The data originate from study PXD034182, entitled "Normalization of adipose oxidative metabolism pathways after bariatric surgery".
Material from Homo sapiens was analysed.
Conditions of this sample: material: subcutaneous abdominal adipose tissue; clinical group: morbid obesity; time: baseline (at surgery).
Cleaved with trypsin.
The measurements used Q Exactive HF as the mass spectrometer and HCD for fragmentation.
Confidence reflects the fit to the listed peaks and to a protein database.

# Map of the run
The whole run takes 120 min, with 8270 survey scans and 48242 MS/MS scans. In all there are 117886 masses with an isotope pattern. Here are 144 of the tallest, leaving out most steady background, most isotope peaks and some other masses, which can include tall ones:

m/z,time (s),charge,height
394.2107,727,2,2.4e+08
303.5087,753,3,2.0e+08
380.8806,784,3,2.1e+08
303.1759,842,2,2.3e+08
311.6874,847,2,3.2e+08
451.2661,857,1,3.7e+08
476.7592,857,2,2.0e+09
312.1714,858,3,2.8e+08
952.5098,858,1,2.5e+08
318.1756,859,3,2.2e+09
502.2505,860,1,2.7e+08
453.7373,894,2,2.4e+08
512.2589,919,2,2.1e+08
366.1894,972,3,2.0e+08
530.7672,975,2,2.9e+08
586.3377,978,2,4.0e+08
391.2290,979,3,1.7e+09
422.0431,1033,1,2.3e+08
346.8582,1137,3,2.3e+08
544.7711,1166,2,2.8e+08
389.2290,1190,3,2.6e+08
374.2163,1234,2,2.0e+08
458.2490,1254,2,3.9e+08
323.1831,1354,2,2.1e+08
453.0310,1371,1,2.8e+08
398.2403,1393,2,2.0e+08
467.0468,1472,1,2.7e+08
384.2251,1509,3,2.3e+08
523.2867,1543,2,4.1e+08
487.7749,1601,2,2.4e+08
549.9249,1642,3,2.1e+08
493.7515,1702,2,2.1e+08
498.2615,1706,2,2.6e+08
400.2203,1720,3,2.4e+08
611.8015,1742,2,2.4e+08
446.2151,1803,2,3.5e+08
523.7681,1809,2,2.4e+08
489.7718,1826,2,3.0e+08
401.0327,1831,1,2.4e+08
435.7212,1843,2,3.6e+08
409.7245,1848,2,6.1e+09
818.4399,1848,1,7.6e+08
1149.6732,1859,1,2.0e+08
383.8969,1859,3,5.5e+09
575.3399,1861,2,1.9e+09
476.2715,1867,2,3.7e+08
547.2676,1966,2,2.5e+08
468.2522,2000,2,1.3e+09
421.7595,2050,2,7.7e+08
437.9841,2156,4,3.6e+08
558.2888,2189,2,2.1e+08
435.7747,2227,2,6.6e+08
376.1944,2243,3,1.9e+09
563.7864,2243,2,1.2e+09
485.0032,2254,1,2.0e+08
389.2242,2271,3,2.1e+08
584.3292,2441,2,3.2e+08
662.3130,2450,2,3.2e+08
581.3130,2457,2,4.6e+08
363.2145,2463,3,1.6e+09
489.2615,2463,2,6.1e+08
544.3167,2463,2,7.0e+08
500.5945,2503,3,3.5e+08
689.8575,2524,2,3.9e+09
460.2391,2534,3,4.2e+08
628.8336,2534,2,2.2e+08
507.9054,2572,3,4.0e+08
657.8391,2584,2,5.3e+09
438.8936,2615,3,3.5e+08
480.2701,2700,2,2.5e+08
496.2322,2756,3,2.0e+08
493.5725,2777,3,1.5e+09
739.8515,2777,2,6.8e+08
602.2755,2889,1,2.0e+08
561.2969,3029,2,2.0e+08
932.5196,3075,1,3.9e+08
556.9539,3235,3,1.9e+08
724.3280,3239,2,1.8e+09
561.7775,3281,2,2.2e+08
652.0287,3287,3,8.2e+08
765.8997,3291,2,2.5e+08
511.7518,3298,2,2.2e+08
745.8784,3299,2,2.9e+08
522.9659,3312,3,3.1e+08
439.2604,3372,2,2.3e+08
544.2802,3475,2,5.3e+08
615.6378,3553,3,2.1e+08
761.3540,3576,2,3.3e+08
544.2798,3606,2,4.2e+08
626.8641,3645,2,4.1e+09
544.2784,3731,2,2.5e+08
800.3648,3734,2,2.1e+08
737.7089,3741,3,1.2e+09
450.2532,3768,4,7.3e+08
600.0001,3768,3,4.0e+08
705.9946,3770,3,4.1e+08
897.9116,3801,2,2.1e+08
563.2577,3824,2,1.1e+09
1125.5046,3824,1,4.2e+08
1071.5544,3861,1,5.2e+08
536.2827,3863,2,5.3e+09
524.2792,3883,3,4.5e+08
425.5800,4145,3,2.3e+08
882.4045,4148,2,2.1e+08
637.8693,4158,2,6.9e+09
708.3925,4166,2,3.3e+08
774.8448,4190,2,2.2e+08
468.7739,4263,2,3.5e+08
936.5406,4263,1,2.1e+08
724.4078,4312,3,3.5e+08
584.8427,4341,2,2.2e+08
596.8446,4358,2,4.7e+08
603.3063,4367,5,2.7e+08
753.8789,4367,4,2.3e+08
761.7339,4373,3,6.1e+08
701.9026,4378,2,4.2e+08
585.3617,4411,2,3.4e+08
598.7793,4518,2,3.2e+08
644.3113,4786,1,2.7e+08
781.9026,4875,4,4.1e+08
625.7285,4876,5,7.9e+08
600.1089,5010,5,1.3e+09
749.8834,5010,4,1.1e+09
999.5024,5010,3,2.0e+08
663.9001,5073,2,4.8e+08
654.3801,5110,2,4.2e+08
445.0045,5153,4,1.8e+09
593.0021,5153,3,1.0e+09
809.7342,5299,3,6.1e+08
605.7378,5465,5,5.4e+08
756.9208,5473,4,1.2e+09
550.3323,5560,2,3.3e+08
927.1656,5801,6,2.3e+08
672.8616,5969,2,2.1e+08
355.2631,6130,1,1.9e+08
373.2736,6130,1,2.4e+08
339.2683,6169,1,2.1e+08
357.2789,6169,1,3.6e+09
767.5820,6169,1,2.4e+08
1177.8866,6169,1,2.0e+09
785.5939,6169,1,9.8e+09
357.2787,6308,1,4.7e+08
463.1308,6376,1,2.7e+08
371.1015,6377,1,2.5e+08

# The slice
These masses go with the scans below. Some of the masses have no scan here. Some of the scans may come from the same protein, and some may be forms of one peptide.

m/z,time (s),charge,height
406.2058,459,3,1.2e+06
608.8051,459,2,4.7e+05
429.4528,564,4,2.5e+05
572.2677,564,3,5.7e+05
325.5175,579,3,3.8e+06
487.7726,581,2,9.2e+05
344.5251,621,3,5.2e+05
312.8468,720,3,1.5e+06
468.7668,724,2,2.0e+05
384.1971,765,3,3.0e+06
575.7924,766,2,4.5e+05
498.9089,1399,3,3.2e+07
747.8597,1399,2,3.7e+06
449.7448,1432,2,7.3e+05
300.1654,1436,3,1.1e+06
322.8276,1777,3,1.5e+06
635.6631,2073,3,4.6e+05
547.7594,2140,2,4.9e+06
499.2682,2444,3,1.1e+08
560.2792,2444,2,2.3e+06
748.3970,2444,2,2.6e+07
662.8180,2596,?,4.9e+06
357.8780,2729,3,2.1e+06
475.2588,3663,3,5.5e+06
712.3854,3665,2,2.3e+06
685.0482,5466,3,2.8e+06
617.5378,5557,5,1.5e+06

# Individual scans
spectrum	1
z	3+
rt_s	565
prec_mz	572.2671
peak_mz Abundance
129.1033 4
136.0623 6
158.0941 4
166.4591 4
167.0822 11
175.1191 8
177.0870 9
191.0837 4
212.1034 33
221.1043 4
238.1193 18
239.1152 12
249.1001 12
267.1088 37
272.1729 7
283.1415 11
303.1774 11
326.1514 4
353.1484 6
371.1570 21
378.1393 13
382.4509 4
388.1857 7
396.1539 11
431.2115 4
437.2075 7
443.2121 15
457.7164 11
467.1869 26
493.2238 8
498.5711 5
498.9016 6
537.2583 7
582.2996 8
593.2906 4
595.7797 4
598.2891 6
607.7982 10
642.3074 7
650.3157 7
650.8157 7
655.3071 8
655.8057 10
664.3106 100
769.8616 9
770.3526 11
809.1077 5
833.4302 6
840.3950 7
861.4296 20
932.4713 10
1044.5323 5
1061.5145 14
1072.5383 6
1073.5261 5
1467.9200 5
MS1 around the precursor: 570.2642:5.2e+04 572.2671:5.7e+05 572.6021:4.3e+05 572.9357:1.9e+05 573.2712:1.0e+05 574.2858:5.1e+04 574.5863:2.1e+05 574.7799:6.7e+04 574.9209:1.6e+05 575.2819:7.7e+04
Ion assignments: 664.31 = b12(2+), 267.11 = b2, 212.10 = NP internal, 467.19 = b4, 371.16 = y4-NH3, 378.14 = b3-H2O, 249.10 = b2-H2O, 239.12 = a2, 283.14 = PNA internal, 457.72 = b8(2+), 396.15 = b3, 655.81 = b12-NH3(2+), 177.09 = y2, 769.86 = b14(2+), 655.31 = b12-H2O(2+), 388.19 = y4, 598.29 = b11-H2O(2+)
Match: HEEAPGHRPTTNPNAS 0.90
From: Cysteine and glycine-rich protein 1 (CSRP1, P21291)

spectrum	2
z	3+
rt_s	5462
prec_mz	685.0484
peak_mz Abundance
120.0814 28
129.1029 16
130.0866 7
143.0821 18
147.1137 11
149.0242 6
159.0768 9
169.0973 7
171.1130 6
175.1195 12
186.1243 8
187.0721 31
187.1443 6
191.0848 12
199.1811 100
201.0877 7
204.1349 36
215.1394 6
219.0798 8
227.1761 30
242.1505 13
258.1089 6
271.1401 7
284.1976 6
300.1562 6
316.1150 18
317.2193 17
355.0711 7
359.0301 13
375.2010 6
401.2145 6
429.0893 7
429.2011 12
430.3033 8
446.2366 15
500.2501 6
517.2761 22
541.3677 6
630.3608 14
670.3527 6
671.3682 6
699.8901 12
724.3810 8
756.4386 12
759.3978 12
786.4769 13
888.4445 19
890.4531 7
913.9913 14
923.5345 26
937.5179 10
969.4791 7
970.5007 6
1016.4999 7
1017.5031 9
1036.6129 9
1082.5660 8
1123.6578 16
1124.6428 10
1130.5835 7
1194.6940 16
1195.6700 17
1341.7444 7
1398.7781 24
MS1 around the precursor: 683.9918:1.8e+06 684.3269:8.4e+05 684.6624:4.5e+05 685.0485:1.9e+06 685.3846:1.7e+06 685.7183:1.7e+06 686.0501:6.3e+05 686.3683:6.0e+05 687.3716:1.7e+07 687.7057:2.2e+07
Ion assignments: 199.18 = a2, 204.13 = y2, 187.07 = GE internal, 227.18 = b2, 120.08 = immonium F, 923.53 = y8, 1398.78 = y13, 316.12 = GEE internal, 317.22 = y3, 1123.66 = y10, 1194.69 = y11, 129.10 = y1-H2O, 913.99 = y17(2+), 786.48 = y7, 242.15 = LQ internal, 699.89 = y13(2+), 429.20 = LGEE internal, 756.44 = y14(2+), 147.11 = y1, 1036.61 = y9, 159.08 = AS internal, 186.12 = y2-H2O, 430.30 = y4, 130.09 = y1-NH3, 1341.74 = y12, 284.20 = b3, 300.16 = LGE internal, 171.11 = LG internal, 671.37 = y12(2+)
Match: ILGEELGFASLHDLQLLGK 0.99
From: Apolipoprotein B-100 (APOB, P04114)

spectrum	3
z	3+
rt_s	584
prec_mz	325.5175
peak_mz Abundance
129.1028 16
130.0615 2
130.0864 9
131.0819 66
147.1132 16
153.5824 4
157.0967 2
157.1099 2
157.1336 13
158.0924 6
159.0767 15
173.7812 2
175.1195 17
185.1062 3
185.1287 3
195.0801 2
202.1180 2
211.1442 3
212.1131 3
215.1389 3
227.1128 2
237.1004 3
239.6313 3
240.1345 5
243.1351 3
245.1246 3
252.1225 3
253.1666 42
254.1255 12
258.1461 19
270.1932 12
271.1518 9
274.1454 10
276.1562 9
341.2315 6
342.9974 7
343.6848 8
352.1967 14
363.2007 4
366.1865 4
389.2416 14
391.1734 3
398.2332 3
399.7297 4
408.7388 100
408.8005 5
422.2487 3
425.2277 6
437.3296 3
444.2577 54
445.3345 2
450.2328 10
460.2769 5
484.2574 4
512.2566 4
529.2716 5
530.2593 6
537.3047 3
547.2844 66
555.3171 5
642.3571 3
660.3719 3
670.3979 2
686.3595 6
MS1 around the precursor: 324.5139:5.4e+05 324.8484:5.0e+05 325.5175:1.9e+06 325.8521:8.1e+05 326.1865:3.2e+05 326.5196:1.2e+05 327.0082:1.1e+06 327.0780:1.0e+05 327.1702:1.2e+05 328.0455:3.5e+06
Ion assignments: 408.74 = y7(2+), 131.08 = a2, 547.28 = y5, 444.26 = y8(2+), 175.12 = y1, 159.08 = b2, 352.20 = y6(2+), 157.13 = AL-CO internal, 270.19 = LR internal, 450.23 = y4, 274.15 = y5(2+), 343.68 = y6-NH3(2+), 686.36 = y6-NH3, 530.26 = y5-NH3, 341.23 = ALR internal, 158.09 = y1-NH3, 529.27 = y5-H2O, 363.20 = y3, 399.73 = y7-H2O(2+), 245.12 = y2-NH3, 185.13 = AL internal, 157.11 = y1-H2O
Match: SALRPSTSR 0.99
From: Vimentin (VIM, P08670)

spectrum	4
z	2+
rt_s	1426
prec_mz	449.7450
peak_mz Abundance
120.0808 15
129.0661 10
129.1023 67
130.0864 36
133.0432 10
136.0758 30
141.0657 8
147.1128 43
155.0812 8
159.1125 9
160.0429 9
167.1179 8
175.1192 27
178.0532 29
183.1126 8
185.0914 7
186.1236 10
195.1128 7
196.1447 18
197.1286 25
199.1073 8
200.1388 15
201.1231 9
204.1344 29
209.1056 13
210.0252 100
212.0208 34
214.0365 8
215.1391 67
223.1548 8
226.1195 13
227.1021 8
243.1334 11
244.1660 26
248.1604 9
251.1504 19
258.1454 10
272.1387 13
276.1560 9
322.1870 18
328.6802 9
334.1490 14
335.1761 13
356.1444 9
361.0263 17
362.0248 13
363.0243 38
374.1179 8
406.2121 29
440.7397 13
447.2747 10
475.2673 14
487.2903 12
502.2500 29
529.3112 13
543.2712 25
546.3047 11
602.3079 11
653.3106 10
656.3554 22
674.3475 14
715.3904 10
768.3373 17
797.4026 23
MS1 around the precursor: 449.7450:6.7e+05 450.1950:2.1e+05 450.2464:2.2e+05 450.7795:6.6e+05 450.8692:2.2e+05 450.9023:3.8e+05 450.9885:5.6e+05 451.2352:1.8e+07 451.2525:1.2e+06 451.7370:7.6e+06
Ion assignments: 129.10 = y1-H2O, 215.14 = a2, 147.11 = y1, 130.09 = y1-NH3, 204.13 = y2, 406.21 = y4, 543.27 = y5, 656.36 = y6, 322.19 = LHA internal, 475.27 = b4-H2O, 335.18 = y3, 440.74 = p-H2O(2+), 272.14 = y5(2+), 546.30 = b5-H2O, 243.13 = b2, 186.12 = y2-H2O, 328.68 = y6(2+)
Match: EILHAMGK 0.99
From: Amine oxidase [flavin-containing] B (MAOB, P27338)

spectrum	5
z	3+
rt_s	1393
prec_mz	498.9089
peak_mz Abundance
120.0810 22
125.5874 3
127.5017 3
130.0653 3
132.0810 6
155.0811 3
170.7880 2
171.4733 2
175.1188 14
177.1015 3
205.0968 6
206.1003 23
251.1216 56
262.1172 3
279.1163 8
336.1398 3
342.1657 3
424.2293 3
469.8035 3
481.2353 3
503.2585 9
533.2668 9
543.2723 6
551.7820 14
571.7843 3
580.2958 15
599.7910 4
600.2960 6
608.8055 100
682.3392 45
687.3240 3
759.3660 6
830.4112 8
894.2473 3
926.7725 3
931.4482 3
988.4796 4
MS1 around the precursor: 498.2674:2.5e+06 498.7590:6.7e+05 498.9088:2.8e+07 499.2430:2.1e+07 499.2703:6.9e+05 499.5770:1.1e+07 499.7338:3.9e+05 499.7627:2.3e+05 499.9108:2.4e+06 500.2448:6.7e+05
Ion assignments: 608.81 = y13(2+), 251.12 = a2, 682.34 = y14(2+), 120.08 = immonium F, 580.30 = y12(2+), 175.12 = y1, 551.78 = y11(2+), 533.27 = y5, 503.26 = y10(2+), 279.12 = b2, 830.41 = y8-NH3, 543.27 = y11-NH3(2+), 759.37 = y7-NH3, 205.10 = FG internal, 600.30 = y13-NH3(2+), 988.48 = y10-NH3, 262.12 = FGG internal, 931.45 = y9-NH3, 571.78 = y12-NH3(2+), 155.08 = GP internal, 336.14 = b3, 177.10 = FG-CO internal
Match: MFGGPGTASRPSSSR 0.99
From: Vimentin (VIM, P08670)

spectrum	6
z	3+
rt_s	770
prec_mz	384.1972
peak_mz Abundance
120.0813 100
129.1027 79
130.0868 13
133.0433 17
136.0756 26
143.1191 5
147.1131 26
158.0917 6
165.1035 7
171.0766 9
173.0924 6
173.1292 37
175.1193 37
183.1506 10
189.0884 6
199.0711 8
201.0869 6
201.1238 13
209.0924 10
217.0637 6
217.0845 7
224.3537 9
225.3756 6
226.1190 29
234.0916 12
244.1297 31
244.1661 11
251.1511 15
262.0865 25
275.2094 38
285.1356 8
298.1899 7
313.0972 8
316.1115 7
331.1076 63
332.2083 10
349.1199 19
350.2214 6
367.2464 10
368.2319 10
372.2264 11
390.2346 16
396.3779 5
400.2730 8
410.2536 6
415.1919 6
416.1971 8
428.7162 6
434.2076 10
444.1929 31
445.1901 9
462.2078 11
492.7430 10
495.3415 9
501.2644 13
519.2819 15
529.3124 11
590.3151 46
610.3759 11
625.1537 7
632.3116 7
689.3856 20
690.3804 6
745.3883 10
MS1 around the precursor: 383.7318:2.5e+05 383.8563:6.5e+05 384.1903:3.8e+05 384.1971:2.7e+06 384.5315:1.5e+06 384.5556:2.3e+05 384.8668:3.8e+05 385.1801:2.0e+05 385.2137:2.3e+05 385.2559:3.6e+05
Ion assignments: 129.10 = y1-H2O, 331.11 = b3-H2O, 590.32 = y5, 275.21 = y2, 444.19 = b4-H2O, 147.11 = y1, 262.09 = b2, 689.39 = y6, 349.12 = b3, 133.04 = a1, 390.23 = y3, 519.28 = y4, 501.26 = y4-H2O, 130.09 = y1-NH3, 234.09 = a2, 462.21 = b4, 372.23 = y3-H2O, 434.21 = a4, 632.31 = b6
Match: C[Carbamidomethyl]TSIVAEDKK 0.99
From: Acid ceramidase (ASAH1, Q13510)

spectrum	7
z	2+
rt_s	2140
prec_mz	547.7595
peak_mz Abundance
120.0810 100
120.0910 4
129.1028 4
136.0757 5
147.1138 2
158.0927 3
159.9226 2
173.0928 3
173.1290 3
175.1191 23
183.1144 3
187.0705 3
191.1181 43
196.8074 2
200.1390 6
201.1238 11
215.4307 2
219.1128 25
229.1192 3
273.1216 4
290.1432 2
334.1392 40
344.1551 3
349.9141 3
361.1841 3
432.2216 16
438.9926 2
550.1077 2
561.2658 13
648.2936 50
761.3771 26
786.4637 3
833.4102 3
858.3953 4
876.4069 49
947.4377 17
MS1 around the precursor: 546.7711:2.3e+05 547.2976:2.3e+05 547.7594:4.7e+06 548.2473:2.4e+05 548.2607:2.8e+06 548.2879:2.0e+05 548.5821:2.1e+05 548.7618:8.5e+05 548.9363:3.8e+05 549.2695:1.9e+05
Ion assignments: 120.08 = immonium F, 648.29 = y6, 876.41 = y8, 191.12 = a2, 334.14 = b3, 761.38 = y7, 219.11 = b2, 175.12 = y1, 947.44 = y9, 432.22 = y4, 561.27 = y5, 201.12 = LS internal, 858.40 = y8-H2O, 273.12 = y2-NH3, 361.18 = y3, 344.16 = y3-NH3, 229.12 = DL internal, 187.07 = AD internal, 183.11 = LS-H2O internal, 158.09 = y1-NH3, 173.13 = LS-CO internal, 290.14 = y2
Match: FADLSEAAN[Deamidated]R 0.99
From: Vimentin (VIM, P08670)

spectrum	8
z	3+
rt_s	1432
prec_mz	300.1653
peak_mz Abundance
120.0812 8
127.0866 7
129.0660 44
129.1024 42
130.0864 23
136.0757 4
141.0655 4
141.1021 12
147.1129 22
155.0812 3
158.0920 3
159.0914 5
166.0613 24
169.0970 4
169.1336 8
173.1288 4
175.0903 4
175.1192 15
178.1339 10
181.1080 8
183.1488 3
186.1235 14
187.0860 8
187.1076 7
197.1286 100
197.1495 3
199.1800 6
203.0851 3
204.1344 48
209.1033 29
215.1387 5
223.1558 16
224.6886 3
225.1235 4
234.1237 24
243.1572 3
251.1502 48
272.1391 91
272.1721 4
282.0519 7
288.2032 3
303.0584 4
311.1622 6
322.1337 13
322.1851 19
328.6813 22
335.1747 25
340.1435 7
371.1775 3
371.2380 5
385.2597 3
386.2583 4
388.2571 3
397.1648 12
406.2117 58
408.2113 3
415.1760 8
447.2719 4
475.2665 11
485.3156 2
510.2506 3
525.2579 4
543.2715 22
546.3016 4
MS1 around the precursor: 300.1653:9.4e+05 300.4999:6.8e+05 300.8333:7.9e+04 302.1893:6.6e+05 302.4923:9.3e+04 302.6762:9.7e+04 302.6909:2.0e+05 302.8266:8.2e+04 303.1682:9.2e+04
The same neutral mass as scan 4, at another charge and at about the same time. The peaks in common include scan 4's y1, y2, y3, y4, y5, y5(2+) and y6(2+).
Ion assignments: 272.14 = y5(2+), 406.21 = y4, 204.13 = y2, 129.10 = y1-H2O, 335.17 = y3, 130.09 = y1-NH3, 328.68 = y6(2+), 543.27 = y5, 147.11 = y1, 322.19 = LHA internal, 186.12 = y2-H2O, 397.16 = HAMG internal, 475.27 = b4-H2O, 187.11 = y2-NH3, 340.14 = HAM internal, 215.14 = a2, 546.30 = b5-H2O, 225.12 = b2-H2O
Match: EILHAMGK 0.99
From: Amine oxidase [flavin-containing] B (MAOB, P27338)

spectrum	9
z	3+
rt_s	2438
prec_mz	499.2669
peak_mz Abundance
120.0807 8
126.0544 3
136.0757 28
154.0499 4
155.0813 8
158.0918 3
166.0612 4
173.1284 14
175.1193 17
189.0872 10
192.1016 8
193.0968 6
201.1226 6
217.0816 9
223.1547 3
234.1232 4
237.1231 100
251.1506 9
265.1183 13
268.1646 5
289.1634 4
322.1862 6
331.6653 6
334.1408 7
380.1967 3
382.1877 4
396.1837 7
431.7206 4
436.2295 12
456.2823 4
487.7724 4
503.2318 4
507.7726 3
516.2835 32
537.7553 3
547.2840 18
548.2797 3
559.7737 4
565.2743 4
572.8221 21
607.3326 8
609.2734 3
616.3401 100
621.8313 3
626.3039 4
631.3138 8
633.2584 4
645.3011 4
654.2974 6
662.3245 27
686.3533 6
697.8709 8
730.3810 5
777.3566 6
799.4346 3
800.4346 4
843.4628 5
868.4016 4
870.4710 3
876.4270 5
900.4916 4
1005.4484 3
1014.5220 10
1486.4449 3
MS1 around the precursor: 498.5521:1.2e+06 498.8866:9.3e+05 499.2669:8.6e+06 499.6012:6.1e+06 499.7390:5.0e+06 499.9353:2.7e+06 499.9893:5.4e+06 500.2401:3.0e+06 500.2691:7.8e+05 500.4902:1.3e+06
Ion assignments: 237.12 = a2, 616.34 = y12(2+), 516.28 = y10(2+), 136.08 = immonium Y, 572.82 = y11(2+), 547.28 = y5, 175.12 = y1, 173.13 = SL-CO internal, 265.12 = b2, 189.09 = ST internal, 697.87 = y13(2+), 607.33 = y12-H2O(2+), 334.14 = b3-H2O, 201.12 = SL internal, 686.35 = y6-NH3, 487.77 = y9(2+), 507.77 = y10-NH3(2+), 870.47 = y8-NH3, 799.43 = y7-NH3, 158.09 = y1-NH3
Match: TYSLGSALRPSTSR 0.99
From: Vimentin (VIM, P08670)

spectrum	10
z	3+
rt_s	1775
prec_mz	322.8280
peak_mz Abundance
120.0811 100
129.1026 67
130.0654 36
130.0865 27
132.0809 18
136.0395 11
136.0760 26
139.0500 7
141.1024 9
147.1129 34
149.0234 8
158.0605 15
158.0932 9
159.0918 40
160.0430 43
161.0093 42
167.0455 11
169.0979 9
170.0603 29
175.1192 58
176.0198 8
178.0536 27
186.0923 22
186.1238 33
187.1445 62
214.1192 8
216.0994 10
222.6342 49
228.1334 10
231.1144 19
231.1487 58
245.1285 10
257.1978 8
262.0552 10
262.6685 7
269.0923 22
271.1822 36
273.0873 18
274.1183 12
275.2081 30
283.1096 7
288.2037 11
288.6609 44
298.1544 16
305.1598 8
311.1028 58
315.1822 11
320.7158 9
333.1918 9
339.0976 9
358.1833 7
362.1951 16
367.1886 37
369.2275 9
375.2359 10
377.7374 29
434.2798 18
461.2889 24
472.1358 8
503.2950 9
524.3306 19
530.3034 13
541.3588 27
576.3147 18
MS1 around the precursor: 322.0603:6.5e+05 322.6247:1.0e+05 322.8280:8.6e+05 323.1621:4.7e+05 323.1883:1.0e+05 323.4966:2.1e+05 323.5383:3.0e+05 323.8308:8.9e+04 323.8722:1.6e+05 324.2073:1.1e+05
Ion assignments: 120.08 = immonium F, 129.10 = y1-H2O, 231.15 = y3(2+), 222.63 = y3-NH3(2+), 288.66 = y4(2+), 159.09 = immonium W, 147.11 = y1, 275.21 = y2, 130.09 = y1-NH3, 461.29 = y3, 576.31 = y4, 362.20 = y5(2+), 216.10 = a2, 257.20 = y2-H2O
Match: NEFDWKK 0.99
From: Epoxide hydrolase 1 (EPHX1, P07099)

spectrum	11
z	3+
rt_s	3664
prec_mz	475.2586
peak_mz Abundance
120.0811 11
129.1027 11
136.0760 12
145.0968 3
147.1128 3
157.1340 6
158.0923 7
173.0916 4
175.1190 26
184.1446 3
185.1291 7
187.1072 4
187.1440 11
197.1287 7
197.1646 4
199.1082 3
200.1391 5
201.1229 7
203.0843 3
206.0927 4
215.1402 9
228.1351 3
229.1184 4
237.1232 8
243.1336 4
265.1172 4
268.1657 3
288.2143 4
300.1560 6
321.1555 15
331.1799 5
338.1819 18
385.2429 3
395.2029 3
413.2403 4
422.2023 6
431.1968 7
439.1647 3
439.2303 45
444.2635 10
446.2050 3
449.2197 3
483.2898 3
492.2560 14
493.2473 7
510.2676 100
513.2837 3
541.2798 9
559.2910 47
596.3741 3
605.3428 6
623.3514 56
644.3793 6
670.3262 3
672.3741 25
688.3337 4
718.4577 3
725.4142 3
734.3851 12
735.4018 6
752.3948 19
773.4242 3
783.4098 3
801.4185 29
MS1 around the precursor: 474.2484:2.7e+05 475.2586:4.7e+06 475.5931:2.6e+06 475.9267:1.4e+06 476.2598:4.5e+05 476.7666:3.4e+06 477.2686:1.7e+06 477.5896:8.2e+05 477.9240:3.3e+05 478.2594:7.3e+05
Ion assignments: 510.27 = y4, 623.35 = y5, 559.29 = b5, 439.23 = y3, 801.42 = b7, 175.12 = y1, 672.37 = b6, 752.39 = y6, 338.18 = y2, 321.16 = y2-NH3, 492.26 = y4-H2O, 136.08 = immonium Y, 734.39 = y6-H2O, 444.26 = b4, 541.28 = b5-H2O, 215.14 = IE-CO internal, 237.12 = TY-CO internal, 158.09 = y1-NH3, 185.13 = AL internal, 201.12 = LD-CO internal, 431.20 = MALD internal, 300.16 = ALD internal, 157.13 = AL-CO internal, 422.20 = y3-NH3, 605.34 = y5-H2O, 644.38 = a6, 331.18 = b3, 243.13 = IE internal, 413.24 = ALDI internal, 265.12 = TY internal, 173.09 = AT internal, 229.12 = LD internal, 783.41 = b7-H2O, 145.10 = AT-CO internal, 203.08 = MA internal, 773.42 = a7
Match: KMALDIEIATYR 0.99
From: Vimentin (VIM, P08670) (or a close relative)

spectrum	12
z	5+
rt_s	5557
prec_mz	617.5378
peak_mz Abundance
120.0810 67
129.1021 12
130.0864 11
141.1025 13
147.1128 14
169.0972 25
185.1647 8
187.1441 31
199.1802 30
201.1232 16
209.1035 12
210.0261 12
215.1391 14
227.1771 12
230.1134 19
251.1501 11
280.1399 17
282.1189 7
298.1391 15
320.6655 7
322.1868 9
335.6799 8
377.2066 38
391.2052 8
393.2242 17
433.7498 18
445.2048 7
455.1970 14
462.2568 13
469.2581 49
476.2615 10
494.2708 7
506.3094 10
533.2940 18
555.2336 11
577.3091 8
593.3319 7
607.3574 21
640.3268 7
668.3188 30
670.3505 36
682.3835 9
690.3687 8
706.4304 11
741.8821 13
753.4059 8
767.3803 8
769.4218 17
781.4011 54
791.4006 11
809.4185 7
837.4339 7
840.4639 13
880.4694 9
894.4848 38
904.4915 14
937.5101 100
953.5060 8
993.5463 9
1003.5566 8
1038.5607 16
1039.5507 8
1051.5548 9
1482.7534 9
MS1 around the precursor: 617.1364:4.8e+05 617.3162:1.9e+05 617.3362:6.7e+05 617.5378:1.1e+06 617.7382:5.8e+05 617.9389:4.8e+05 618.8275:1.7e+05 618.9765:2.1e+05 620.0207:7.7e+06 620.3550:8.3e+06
Ion assignments: none
Match: no reliable match

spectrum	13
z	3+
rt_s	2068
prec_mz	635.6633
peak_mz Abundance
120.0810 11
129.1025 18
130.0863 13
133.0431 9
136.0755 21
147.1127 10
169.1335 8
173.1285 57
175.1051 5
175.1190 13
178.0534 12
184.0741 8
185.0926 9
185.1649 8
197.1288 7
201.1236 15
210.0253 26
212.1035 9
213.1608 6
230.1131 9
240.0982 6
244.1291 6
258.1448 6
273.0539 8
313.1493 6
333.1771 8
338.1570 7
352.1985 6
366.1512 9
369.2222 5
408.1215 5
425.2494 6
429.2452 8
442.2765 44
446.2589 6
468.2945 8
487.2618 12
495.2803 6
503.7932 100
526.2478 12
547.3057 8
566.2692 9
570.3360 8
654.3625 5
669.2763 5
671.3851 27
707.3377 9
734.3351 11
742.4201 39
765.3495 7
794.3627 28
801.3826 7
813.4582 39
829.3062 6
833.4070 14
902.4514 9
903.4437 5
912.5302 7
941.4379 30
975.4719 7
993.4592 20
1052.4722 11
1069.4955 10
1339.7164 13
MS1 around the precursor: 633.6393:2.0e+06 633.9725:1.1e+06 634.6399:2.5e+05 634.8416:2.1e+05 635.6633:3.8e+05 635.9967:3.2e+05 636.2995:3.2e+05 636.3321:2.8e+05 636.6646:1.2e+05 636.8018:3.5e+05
Ion assignments: 173.13 = a2, 442.28 = y4, 742.42 = y7, 813.46 = y8, 671.39 = y6, 993.46 = b10, 201.12 = b2, 1339.72 = y13, 175.12 = y1, 566.27 = b6, 133.04 = immonium C(cam), 366.15 = GNGH internal, 570.34 = y5, 912.53 = y9, 244.13 = AAT internal, 425.25 = y4-NH3, 258.14 = b3, 654.36 = y6-NH3
Match: SIGNGHPVAC[Carbamidomethyl]VAATQPVAR 0.99
From: 5-phosphohydroxy-L-lysine phospho-lyase (PHYKPL, Q8IUZ5)

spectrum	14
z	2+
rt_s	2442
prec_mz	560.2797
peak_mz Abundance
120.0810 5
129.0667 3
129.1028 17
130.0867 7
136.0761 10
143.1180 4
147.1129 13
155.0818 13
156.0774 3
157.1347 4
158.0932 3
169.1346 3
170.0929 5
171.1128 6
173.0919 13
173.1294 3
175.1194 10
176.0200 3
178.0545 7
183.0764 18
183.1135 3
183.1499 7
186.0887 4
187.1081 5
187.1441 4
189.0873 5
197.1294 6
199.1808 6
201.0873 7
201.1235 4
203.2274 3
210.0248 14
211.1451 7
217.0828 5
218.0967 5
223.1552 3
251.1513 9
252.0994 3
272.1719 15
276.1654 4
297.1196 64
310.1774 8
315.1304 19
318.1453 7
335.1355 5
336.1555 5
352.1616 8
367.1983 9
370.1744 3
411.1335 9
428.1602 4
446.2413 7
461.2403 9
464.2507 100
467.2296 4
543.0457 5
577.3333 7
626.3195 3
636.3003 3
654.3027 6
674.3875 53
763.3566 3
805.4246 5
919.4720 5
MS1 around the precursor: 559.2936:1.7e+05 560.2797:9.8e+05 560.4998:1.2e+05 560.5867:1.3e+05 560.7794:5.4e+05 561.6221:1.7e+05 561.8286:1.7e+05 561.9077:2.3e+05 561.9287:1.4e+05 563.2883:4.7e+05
Ion assignments: 464.25 = y4, 297.12 = b3-H2O, 674.39 = y6, 315.13 = b3, 183.08 = b2-H2O, 129.10 = y1-H2O, 147.11 = y1, 155.08 = PG internal, 173.09 = a2, 136.08 = immonium Y, 367.20 = y3, 310.18 = y2, 577.33 = y5, 211.15 = PL internal, 201.09 = b2, 446.24 = y4-H2O, 130.09 = y1-NH3, 183.15 = PL-CO internal, 318.15 = PGY internal, 805.42 = y7, 919.47 = y8, 186.09 = AN internal, 428.16 = b4-H2O, 158.09 = AN-CO internal
Match: EANMPLPGYK 0.99
From: Plastin-3 (PLS3, P13797)

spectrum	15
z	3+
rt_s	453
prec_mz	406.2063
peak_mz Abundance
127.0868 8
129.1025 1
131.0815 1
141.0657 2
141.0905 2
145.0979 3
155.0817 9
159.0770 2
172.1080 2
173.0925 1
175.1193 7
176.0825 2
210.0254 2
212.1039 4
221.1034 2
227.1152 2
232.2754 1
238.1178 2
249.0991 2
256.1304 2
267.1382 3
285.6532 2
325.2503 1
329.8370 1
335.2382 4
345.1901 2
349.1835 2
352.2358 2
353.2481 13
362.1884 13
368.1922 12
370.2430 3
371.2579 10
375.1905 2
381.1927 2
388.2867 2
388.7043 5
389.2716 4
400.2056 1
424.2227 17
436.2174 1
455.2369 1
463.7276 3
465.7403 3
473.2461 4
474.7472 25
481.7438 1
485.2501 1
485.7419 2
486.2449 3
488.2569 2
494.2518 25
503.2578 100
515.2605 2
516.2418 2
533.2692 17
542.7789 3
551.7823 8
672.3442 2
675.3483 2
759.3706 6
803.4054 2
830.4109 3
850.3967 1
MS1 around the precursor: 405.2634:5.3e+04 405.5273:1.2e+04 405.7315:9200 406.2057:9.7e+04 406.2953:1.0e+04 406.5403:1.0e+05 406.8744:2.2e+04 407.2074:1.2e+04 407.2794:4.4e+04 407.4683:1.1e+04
Relative to scan 5, this peptide measures about 278.11 Da lighter. Shared peaks include that scan's y1, y5, y10(2+) and y11(2+).
Ion assignments: 503.26 = y10(2+), 474.75 = y9(2+), 494.25 = y10-H2O(2+), 533.27 = y5, 424.22 = y8(2+), 368.19 = y11(3+), 155.08 = GP internal, 551.78 = y11(2+), 127.09 = GP-CO internal, 175.12 = y1, 759.37 = y7-NH3, 388.70 = y7(2+), 212.10 = b3, 542.78 = y11-H2O(2+), 830.41 = y8-NH3, 145.10 = TA-CO internal, 267.14 = y5(2+), 465.74 = y9-H2O(2+), 159.08 = GT internal, 349.18 = y3, 256.13 = PGT internal, 516.24 = y5-NH3, 238.12 = PGT-H2O internal, 141.07 = GT-H2O internal, 672.34 = y6-NH3, 345.19 = y6(2+), 515.26 = y5-H2O, 436.22 = y4, 173.09 = TA internal, 400.21 = p-H2O(3+), 131.08 = GT-CO internal
Match: GGPGTASRPSSSR 0.99
From: Vimentin (VIM, P08670)

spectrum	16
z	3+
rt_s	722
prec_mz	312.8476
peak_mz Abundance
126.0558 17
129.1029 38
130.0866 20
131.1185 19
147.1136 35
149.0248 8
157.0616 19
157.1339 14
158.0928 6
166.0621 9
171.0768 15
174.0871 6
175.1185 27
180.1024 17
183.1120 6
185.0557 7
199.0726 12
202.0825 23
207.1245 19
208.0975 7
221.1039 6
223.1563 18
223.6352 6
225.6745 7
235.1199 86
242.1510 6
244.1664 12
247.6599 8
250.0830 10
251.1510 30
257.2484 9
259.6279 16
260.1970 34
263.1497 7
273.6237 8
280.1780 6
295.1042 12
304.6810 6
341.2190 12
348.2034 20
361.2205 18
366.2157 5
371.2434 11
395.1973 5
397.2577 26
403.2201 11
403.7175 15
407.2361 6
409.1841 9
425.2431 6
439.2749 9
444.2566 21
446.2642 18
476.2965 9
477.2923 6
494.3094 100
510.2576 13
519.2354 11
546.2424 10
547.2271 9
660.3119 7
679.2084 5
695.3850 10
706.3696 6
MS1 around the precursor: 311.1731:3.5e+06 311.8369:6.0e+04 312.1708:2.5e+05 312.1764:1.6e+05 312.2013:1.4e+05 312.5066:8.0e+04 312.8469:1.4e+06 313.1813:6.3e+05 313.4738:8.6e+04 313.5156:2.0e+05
Ion assignments: 494.31 = y4, 129.10 = y1-H2O, 147.11 = y1, 260.20 = y2, 397.26 = y3, 130.09 = y1-NH3, 348.20 = PHL internal, 403.72 = y7-NH3(2+), 403.22 = y7-H2O(2+), 695.39 = y6, 476.30 = y4-H2O, 247.66 = y4(2+), 660.31 = b6-NH3, 304.68 = y5(2+), 242.15 = b2
Match: LQSNPHLK 0.99
From: Aminoacylase-1 (ACY1, Q03154)

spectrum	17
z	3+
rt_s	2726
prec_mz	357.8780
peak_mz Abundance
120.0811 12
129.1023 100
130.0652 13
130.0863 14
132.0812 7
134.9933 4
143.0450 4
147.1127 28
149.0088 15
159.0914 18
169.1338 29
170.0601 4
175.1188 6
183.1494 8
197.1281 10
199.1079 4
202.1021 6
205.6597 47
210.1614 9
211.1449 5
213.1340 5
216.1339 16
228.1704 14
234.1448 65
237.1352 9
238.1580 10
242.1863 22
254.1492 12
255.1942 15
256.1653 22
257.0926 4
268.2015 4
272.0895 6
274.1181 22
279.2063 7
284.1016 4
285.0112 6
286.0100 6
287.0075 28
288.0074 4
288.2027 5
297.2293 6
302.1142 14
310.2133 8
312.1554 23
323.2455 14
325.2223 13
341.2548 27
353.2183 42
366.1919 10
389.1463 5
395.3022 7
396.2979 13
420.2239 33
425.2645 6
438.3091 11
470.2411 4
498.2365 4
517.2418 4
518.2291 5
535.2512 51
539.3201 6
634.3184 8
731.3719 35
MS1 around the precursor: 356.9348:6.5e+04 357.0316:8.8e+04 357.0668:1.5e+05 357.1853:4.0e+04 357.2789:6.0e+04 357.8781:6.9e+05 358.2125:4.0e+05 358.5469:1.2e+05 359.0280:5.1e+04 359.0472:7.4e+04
Ion assignments: 129.10 = y1-H2O, 234.14 = y2, 535.25 = y4, 731.37 = y6, 420.22 = y3, 147.11 = y1, 341.25 = b3, 312.16 = PVD internal, 242.19 = b2, 159.09 = immonium W, 216.13 = y2-H2O, 130.09 = y1-NH3, 323.25 = b3-H2O, 325.22 = KVP internal, 438.31 = b4, 366.19 = y6(2+), 634.32 = y5, 202.10 = y3-NH3(2+), 518.23 = y4-NH3, 389.15 = DWS internal, 211.14 = b4-NH3(2+), 517.24 = y4-H2O, 498.24 = PVDW internal
Match: IKVPVDWSK 0.99
From: Plastin-3 (PLS3, P13797)

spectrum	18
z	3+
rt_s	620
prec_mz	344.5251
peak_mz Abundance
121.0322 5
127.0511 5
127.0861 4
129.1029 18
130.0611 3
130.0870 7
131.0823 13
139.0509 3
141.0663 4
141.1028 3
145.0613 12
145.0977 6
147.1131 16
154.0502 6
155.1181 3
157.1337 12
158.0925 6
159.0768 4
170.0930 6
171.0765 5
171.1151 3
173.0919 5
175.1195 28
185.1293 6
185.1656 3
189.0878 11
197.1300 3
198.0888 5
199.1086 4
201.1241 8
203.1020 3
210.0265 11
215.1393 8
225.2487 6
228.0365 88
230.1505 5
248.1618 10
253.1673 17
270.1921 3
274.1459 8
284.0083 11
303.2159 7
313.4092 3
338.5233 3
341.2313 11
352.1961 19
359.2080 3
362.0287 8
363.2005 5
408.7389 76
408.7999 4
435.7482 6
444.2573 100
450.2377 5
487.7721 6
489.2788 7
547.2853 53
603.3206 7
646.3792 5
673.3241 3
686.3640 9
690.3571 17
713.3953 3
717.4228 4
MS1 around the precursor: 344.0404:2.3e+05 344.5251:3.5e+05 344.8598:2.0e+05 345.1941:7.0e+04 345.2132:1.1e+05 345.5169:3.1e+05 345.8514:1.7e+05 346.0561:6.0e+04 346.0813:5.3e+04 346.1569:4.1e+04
Against scan 3, the neutral mass is about 57.02 Da heavier. The peaks in common include that scan's y1, y3, y5, y5(2+), y6(2+), y7(2+) and y8(2+).
Ion assignments: 444.26 = y8(2+), 408.74 = y7(2+), 547.29 = y5, 175.12 = y1, 352.20 = y6(2+), 131.08 = SA-CO internal, 157.13 = AL-CO internal, 145.06 = b2, 341.23 = ALR internal, 189.09 = ST internal, 686.36 = y6-NH3, 274.15 = y5(2+), 185.13 = AL internal, 435.75 = y8-NH3(2+), 158.09 = y1-NH3, 487.77 = y9(2+), 363.20 = y3, 127.05 = b2-H2O, 198.09 = b3-H2O, 171.08 = ST-H2O internal, 159.08 = SA internal, 141.07 = SA-H2O internal, 338.52 = p-H2O(3+), 270.19 = LR internal
Match: GSALRPSTSR 0.99
From: Vimentin (VIM, P08670)

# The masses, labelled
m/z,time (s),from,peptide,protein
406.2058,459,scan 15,GGPGTASRPSSSR,VIM
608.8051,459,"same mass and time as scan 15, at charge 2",GGPGTASRPSSSR,VIM
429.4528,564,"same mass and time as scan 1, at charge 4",HEEAPGHRPTTNPNAS,CSRP1
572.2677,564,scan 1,HEEAPGHRPTTNPNAS,CSRP1
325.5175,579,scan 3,SALRPSTSR,VIM
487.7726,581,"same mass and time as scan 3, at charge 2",SALRPSTSR,VIM
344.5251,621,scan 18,GSALRPSTSR,VIM
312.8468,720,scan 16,LQSNPHLK,ACY1
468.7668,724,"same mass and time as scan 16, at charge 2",LQSNPHLK,ACY1
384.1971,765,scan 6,C[Carbamidomethyl]TSIVAEDKK,ASAH1
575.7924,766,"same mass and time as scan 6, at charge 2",C[Carbamidomethyl]TSIVAEDKK,ASAH1
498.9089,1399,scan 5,MFGGPGTASRPSSSR,VIM
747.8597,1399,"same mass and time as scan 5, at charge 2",MFGGPGTASRPSSSR,VIM
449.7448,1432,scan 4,EILHAMGK,MAOB
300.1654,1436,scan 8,EILHAMGK,MAOB
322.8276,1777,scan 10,NEFDWKK,EPHX1
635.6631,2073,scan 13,SIGNGHPVAC[Carbamidomethyl]VAATQPVAR,PHYKPL
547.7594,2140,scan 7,FADLSEAAN[Deamidated]R,VIM
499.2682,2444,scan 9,TYSLGSALRPSTSR,VIM
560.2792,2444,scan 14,EANMPLPGYK,PLS3
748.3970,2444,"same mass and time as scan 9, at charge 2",TYSLGSALRPSTSR,VIM
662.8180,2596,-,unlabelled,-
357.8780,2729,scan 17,IKVPVDWSK,PLS3
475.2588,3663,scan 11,KMALDIEIATYR,VIM (or a close relative)
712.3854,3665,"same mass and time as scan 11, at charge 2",KMALDIEIATYR,VIM (or a close relative)
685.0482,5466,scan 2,ILGEELGFASLHDLQLLGK,APOB
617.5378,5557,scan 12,unlabelled,-

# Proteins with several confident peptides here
- Scans 3, 5, 7, 9, 11, 15 and 18: 7 peptides of Vimentin (VIM, P08670). These scans cover residues 14-28, 37-50, 295-304 and 390-401 of its 466 residues. 1 of the peptides could also come from a close relative.
- Scans 14 and 17: 2 peptides of Plastin-3 (PLS3, P13797). These scans cover residues 43-52 and 436-444 of its 630 residues.